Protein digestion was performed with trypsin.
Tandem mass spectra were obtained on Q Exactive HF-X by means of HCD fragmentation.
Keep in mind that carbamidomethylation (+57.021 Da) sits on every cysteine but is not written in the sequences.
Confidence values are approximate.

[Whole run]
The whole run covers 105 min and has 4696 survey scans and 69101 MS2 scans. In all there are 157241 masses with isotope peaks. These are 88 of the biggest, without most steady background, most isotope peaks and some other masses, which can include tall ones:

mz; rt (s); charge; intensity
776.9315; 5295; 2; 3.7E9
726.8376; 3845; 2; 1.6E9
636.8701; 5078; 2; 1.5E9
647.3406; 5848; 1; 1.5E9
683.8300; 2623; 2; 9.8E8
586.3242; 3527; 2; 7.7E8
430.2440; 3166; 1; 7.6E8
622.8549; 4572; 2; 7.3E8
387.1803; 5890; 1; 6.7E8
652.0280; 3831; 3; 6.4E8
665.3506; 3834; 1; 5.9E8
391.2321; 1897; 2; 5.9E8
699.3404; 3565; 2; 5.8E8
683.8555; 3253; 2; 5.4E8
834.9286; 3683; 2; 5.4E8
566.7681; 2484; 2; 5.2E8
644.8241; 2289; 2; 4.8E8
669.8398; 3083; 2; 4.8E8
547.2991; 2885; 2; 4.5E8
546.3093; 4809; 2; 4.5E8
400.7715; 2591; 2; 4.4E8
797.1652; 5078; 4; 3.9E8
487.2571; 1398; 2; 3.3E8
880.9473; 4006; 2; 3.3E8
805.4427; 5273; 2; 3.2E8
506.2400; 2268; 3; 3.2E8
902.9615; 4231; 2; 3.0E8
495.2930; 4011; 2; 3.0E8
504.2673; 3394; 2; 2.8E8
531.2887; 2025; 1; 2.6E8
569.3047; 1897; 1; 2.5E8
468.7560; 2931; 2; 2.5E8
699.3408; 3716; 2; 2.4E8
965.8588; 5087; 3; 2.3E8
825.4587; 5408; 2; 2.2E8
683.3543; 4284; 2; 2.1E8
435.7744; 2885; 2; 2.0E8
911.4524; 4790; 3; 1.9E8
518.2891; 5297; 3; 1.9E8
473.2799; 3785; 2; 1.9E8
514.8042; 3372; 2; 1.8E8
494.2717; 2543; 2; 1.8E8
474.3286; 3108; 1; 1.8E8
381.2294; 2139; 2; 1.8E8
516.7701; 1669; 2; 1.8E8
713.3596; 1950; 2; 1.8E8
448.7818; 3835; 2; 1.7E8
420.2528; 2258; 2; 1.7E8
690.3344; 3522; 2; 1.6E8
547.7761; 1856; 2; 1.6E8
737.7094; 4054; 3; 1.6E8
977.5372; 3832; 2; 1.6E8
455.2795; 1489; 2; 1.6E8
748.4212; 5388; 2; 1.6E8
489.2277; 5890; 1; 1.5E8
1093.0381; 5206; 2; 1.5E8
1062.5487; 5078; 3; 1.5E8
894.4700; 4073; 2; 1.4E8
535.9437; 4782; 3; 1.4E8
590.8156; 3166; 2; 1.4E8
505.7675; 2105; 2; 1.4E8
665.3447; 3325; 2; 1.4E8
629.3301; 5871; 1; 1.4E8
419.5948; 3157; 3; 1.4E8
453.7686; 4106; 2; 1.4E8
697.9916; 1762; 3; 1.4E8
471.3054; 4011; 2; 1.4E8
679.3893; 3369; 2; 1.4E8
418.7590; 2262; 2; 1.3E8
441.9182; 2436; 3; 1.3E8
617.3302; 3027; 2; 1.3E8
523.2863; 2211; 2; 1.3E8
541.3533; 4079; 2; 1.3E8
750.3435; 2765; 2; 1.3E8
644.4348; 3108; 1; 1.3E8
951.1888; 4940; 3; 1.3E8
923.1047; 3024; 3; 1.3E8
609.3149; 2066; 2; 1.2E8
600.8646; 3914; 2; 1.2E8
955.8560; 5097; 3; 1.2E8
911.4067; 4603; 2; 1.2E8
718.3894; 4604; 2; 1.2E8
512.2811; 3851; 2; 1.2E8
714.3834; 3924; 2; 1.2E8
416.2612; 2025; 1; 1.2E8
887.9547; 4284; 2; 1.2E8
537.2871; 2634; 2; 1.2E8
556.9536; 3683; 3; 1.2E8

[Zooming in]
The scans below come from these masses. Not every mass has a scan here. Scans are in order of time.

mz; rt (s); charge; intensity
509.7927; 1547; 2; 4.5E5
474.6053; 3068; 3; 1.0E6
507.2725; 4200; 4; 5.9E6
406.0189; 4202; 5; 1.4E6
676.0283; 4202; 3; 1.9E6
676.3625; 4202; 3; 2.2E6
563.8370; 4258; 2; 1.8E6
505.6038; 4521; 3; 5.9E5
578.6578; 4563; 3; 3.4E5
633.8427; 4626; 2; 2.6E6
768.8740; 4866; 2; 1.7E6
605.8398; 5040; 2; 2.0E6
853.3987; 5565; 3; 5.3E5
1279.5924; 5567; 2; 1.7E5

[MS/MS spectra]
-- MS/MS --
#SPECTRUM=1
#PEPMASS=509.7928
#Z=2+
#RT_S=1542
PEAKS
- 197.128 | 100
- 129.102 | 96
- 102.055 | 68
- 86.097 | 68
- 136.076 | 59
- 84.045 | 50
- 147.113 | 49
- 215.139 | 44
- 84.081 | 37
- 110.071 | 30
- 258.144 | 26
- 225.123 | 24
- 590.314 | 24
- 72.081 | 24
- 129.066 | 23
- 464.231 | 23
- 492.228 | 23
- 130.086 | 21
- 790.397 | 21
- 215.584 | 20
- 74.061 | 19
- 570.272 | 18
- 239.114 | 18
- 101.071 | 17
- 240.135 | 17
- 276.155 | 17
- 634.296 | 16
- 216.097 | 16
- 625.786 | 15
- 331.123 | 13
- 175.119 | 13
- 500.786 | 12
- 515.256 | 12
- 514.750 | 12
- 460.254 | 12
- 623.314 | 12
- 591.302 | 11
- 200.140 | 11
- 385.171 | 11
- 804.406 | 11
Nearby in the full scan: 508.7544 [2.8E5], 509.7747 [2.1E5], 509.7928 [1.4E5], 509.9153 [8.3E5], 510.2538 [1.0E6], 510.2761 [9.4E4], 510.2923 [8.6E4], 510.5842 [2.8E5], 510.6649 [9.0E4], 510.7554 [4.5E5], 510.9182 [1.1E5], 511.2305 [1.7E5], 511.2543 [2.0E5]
Putative peptide: EKELTATVK
Estimated probability: 40%
Fragment assignments: 129.102 -> y1-H2O, 102.055 -> a1, 86.097 -> imm. L/I, 84.045 -> imm. E-H2O, 147.113 -> y1, 84.081 -> imm. K-NH3, 258.144 -> b2, 72.081 -> imm. V, 130.086 -> y1-NH3, 74.061 -> imm. T, 240.135 -> b2-H2O, 500.786 -> precursor-H2O++

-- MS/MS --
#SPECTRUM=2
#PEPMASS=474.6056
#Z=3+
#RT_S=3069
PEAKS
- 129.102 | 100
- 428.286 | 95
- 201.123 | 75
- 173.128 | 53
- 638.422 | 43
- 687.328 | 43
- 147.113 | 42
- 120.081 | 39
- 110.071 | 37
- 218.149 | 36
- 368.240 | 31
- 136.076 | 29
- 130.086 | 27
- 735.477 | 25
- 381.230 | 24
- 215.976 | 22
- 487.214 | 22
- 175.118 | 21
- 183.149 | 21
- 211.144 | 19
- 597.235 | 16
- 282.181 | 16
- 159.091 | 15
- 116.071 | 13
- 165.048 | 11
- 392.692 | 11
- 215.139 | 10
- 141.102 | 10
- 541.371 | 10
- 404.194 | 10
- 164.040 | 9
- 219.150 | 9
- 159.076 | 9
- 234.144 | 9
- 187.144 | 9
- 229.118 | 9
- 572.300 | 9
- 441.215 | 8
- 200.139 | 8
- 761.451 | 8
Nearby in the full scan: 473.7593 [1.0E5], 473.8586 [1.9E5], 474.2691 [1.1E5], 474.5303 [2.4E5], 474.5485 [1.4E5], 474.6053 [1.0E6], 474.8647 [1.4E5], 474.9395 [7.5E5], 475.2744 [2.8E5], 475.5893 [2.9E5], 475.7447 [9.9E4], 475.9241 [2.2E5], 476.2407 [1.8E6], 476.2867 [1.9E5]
Putative peptide: SLKENDPPIPLAK
Estimated probability: 99%
Fragment assignments: 129.102 -> y1-H2O, 428.286 -> y4, 201.123 -> b2, 173.128 -> a2, 638.422 -> y6, 687.328 -> b6, 147.113 -> y1, 218.149 -> y2, 368.240 -> y7++, 130.086 -> y1-NH3, 735.477 -> y7, 487.214 -> internal KEND, 183.149 -> internal PI-CO, 211.144 -> internal PI, 282.181 -> internal PLA, 392.692 -> b7++, 541.371 -> y5, 572.300 -> b5, 200.139 -> y2-H2O

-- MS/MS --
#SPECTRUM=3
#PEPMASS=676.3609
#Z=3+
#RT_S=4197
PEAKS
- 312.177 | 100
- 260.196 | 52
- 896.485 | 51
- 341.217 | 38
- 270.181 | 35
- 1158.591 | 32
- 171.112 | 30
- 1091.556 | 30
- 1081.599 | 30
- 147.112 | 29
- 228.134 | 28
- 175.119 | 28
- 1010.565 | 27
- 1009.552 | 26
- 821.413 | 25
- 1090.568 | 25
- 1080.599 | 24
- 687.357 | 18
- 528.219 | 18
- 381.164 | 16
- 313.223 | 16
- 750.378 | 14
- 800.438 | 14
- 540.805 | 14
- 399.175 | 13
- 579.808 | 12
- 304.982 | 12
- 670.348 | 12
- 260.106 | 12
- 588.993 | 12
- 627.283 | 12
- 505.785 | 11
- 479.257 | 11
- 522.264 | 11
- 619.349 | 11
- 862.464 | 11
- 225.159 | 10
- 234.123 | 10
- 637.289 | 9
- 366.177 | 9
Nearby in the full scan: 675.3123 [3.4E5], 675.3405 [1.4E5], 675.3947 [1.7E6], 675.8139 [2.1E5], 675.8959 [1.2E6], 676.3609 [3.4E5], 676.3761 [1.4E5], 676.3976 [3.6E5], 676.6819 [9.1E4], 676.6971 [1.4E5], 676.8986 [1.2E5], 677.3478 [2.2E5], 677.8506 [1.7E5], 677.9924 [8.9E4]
Putative peptide: NFHEVLKPGGFLFIDHR with an M+1 precursor
Estimated probability: 99%
Fragment assignments: 312.177 -> y2, 1158.591 -> y10, 175.119 -> y1, 687.357 -> y5, 528.219 -> b4, 381.164 -> b3-H2O, 800.438 -> y6, 399.175 -> b3, 579.808 -> y10++, 670.348 -> precursor-NH3+++, 627.283 -> b5, 479.257 -> internal HEVL, 234.123 -> a2, 366.177 -> internal HEV

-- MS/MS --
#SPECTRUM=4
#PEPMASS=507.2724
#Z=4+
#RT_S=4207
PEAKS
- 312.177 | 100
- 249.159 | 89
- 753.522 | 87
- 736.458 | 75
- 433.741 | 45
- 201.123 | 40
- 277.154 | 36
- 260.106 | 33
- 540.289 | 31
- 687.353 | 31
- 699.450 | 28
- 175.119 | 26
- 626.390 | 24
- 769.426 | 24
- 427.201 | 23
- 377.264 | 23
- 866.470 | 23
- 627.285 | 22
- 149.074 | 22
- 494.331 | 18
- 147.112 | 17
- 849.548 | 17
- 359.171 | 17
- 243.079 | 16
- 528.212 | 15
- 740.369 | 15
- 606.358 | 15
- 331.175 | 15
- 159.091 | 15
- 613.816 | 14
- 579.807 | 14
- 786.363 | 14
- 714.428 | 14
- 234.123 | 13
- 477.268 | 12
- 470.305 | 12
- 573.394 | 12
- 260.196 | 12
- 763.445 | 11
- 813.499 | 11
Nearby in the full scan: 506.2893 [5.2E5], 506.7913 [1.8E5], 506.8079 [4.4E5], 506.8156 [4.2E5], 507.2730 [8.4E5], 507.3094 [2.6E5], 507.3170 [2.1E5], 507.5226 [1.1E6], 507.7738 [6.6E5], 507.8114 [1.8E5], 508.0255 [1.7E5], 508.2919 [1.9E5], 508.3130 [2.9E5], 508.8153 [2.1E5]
Putative peptide: NFHEVLKPGGFLFIDHR
Estimated probability: 99%
Fragment assignments: 312.177 -> y2, 540.289 -> y4, 687.353 -> y5, 175.119 -> y1, 427.201 -> y3, 627.285 -> b5, 359.171 -> internal PGGF, 528.212 -> b4, 740.369 -> b6, 613.816 -> b11++, 579.807 -> y10++, 234.123 -> a2

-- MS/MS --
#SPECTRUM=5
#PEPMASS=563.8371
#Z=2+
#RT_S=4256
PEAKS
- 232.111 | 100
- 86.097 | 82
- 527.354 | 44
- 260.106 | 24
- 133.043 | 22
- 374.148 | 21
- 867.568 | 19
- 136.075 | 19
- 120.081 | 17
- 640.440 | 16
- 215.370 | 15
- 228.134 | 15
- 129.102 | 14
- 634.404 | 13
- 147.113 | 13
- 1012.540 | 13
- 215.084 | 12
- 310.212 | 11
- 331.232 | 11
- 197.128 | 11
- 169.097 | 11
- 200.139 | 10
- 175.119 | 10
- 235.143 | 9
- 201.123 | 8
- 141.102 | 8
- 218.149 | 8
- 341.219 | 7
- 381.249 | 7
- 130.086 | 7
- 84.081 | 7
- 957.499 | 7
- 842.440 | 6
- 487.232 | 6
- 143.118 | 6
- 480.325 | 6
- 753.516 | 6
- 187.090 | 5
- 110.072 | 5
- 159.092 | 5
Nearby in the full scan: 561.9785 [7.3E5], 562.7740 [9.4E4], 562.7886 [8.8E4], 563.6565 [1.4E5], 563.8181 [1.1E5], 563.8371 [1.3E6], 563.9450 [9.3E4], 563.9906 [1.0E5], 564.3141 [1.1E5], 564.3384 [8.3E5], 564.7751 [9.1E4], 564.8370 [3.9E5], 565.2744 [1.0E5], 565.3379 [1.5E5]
Putative peptide: CVNIIPVIAK
Estimated probability: 99%
Fragment assignments: 232.111 -> a2, 86.097 -> imm. L/I, 527.354 -> y5, 260.106 -> b2, 133.043 -> a1, 374.148 -> b3, 867.568 -> y8, 640.440 -> y6, 228.134 -> internal NI, 129.102 -> y1-H2O, 147.113 -> y1, 310.212 -> internal IPV, 331.232 -> y3, 197.128 -> internal PV, 200.139 -> y2-H2O, 201.123 -> y2-NH3, 218.149 -> y2, 341.219 -> internal NII, 381.249 -> internal PVIA, 130.086 -> y1-NH3, 84.081 -> imm. K-NH3, 487.232 -> b4, 753.516 -> y7

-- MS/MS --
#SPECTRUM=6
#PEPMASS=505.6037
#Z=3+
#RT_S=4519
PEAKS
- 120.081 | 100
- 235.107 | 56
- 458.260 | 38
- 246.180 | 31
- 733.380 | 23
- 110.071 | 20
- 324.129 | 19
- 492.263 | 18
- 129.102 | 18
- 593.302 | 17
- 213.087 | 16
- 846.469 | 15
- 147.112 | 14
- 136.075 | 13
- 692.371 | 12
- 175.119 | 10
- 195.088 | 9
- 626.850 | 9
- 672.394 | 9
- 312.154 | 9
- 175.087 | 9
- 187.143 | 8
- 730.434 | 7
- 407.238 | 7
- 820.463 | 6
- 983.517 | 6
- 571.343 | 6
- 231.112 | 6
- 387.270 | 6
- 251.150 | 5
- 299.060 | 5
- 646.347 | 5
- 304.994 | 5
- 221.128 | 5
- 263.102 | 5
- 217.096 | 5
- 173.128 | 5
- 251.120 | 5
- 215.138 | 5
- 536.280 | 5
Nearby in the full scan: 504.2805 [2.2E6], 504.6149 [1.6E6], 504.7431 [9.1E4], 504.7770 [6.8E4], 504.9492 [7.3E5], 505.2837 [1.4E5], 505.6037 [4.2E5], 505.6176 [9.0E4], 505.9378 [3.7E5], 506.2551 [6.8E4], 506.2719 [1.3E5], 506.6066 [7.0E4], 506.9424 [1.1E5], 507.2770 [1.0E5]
Putative peptide: DFGLVHLSSGDVLR
Estimated probability: 99%
Fragment assignments: 120.081 -> imm. F, 235.107 -> a2, 733.380 -> y7, 110.071 -> imm. H, 492.263 -> y9++, 846.469 -> y8, 175.119 -> y1, 626.850 -> y12++, 407.238 -> internal GLVH, 983.517 -> y9, 387.270 -> y3, 251.150 -> internal HL, 646.347 -> y6, 263.102 -> b2

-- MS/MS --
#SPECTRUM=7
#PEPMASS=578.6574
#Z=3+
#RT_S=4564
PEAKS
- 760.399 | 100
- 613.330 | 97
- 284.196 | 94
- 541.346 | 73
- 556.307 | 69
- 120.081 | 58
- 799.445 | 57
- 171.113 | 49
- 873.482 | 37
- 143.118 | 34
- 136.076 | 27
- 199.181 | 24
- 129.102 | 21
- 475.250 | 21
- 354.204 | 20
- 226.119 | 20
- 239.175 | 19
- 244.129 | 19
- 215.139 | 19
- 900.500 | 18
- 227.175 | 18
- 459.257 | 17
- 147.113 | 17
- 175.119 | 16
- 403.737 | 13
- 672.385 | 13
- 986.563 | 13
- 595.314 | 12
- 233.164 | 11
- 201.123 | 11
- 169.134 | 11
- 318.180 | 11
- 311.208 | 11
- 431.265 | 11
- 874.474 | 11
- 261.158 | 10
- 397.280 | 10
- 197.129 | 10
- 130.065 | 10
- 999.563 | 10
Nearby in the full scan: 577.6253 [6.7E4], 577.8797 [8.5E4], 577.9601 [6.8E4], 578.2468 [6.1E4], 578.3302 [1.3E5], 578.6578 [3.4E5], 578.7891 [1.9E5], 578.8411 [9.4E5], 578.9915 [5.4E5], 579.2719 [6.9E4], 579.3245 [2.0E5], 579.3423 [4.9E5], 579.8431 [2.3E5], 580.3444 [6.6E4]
Putative peptide: HVKPCIVDLMPVLGR
Estimated probability: 90%
Fragment assignments: 541.346 -> y5, 475.250 -> b8++, 900.500 -> y8, 175.119 -> y1, 672.385 -> y6, 999.563 -> y9

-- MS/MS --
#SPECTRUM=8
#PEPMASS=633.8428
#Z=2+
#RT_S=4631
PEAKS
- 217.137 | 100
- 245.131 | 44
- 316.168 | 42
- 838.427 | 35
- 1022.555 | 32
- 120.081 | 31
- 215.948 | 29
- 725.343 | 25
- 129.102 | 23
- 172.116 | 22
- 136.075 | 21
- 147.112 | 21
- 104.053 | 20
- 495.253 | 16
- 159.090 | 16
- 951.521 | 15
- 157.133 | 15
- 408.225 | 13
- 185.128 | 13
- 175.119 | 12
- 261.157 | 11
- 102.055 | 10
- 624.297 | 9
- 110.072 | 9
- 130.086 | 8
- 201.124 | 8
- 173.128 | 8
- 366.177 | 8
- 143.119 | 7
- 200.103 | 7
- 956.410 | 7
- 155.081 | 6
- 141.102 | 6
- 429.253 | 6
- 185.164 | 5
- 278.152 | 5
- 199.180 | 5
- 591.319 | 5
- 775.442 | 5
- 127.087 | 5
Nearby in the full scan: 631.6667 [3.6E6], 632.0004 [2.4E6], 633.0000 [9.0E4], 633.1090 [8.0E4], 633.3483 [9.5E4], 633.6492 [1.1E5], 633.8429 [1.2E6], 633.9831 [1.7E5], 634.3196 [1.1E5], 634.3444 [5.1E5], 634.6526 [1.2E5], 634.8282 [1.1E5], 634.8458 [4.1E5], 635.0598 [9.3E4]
Putative peptide: MIAILTESFGGK
Estimated probability: 99%
Fragment assignments: 217.137 -> a2, 245.131 -> b2, 316.168 -> b3, 838.427 -> y8, 1022.555 -> y10, 120.081 -> imm. F, 725.343 -> y7, 129.102 -> y1-H2O, 147.112 -> y1, 104.053 -> imm. M, 495.253 -> y5, 951.521 -> y9, 157.133 -> internal IA-CO, 408.225 -> y4, 185.128 -> internal IA, 261.157 -> y3, 102.055 -> imm. E, 624.297 -> y6, 130.086 -> y1-NH3, 429.253 -> b4

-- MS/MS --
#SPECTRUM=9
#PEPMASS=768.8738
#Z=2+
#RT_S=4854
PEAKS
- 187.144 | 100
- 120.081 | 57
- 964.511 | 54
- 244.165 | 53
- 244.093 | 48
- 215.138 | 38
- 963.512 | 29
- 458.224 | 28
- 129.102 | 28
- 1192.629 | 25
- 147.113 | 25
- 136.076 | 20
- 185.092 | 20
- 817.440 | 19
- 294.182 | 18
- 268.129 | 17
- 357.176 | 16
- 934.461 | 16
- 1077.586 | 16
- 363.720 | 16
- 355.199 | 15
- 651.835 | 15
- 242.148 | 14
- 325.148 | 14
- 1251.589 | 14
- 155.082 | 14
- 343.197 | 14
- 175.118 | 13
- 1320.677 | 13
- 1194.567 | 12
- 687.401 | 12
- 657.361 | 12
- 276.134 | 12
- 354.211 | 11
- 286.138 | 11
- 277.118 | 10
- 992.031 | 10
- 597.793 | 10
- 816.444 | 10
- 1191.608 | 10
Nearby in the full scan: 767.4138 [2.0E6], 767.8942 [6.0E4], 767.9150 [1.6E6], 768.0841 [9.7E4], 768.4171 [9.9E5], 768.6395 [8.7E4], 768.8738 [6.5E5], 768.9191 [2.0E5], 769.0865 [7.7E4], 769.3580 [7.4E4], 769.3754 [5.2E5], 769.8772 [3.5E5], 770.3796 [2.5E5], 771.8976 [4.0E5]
Putative peptide: [Acetyl]-AATGPYNYSYIFK
Estimated probability: 99%
Fragment assignments: 120.081 -> imm. F, 129.102 -> y1-H2O, 147.113 -> y1, 136.076 -> imm. Y, 185.092 -> b2, 294.182 -> y2, 268.129 -> b3-H2O, 934.461 -> y7, 325.148 -> b4-H2O, 1251.589 -> y10, 1194.567 -> y9, 657.361 -> y5, 286.138 -> b3, 597.793 -> y9++

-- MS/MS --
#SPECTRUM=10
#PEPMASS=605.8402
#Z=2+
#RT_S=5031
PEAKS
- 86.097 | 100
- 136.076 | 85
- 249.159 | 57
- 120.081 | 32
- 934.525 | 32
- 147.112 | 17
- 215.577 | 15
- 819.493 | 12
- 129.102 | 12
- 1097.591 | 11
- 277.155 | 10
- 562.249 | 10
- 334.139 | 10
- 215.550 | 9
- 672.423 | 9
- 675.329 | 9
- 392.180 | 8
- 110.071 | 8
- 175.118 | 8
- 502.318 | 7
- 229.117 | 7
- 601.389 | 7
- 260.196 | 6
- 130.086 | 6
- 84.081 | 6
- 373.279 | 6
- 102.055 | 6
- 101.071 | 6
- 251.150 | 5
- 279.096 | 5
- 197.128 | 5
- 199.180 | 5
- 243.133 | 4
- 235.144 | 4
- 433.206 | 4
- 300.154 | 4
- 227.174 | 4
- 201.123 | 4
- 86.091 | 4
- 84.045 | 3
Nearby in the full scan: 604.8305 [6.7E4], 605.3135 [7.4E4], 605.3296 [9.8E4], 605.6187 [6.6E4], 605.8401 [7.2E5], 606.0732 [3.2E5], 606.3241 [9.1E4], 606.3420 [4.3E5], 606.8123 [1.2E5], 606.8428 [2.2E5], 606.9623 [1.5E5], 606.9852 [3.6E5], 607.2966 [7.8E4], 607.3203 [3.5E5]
Putative peptide: LYDFAVELIK
Estimated probability: 99%
Fragment assignments: 86.097 -> imm. L/I, 136.076 -> imm. Y, 249.159 -> a2, 120.081 -> imm. F, 934.525 -> y8, 147.112 -> y1, 819.493 -> y7, 129.102 -> y1-H2O, 1097.591 -> y9, 277.155 -> b2, 334.139 -> internal DFA, 672.423 -> y6, 392.180 -> b3, 502.318 -> y4, 229.117 -> internal VE, 601.389 -> y5, 260.196 -> y2, 130.086 -> y1-NH3, 84.081 -> imm. K-NH3, 373.279 -> y3, 102.055 -> imm. E, 279.096 -> internal YD, 199.180 -> internal LI-CO, 243.133 -> internal EL, 433.206 -> internal DFAV, 300.154 -> internal AVE, 227.174 -> internal LI, 201.123 -> internal VE-CO, 84.045 -> imm. E-H2O

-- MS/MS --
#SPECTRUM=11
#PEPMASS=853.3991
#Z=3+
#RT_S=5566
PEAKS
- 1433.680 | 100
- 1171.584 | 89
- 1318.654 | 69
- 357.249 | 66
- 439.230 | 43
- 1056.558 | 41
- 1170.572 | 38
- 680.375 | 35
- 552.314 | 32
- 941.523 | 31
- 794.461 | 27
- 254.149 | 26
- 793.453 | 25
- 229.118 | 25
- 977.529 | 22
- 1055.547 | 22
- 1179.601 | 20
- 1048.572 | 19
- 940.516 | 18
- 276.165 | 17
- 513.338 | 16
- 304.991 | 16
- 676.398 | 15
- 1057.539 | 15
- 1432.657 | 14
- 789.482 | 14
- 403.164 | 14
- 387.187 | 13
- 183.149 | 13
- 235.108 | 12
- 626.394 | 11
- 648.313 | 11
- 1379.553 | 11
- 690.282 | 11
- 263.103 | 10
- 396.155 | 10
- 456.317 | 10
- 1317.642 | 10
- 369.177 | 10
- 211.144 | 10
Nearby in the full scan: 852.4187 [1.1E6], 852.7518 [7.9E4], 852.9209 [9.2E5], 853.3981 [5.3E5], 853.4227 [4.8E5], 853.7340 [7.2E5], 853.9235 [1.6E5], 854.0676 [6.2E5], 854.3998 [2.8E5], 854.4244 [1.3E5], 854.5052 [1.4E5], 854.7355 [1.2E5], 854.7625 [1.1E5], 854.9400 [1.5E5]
Putative peptide: YSYMGGFDGTSNVMAGMLYGVPIK
Estimated probability: 90%
Fragment assignments: 357.249 -> y3, 1048.572 -> y10, 513.338 -> y5, 676.398 -> y6, 789.482 -> y7, 1379.553 -> b13, 396.155 -> b3-H2O, 456.317 -> y4

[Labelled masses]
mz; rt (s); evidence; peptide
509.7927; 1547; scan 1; EKELTATVK (only a guess)
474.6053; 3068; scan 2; SLKENDPPIPLAK
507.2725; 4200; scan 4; NFHEVLKPGGFLFIDHR
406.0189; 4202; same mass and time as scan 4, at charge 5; NFHEVLKPGGFLFIDHR
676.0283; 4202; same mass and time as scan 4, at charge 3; NFHEVLKPGGFLFIDHR
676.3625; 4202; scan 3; NFHEVLKPGGFLFIDHR with an M+1 precursor
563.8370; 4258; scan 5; CVNIIPVIAK
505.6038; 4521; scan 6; DFGLVHLSSGDVLR
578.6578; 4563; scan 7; HVKPCIVDLMPVLGR
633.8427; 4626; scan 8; MIAILTESFGGK
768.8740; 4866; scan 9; [Acetyl]-AATGPYNYSYIFK
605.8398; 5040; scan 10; LYDFAVELIK
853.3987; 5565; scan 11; YSYMGGFDGTSNVMAGMLYGVPIK
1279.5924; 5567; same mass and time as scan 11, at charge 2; YSYMGGFDGTSNVMAGMLYGVPIK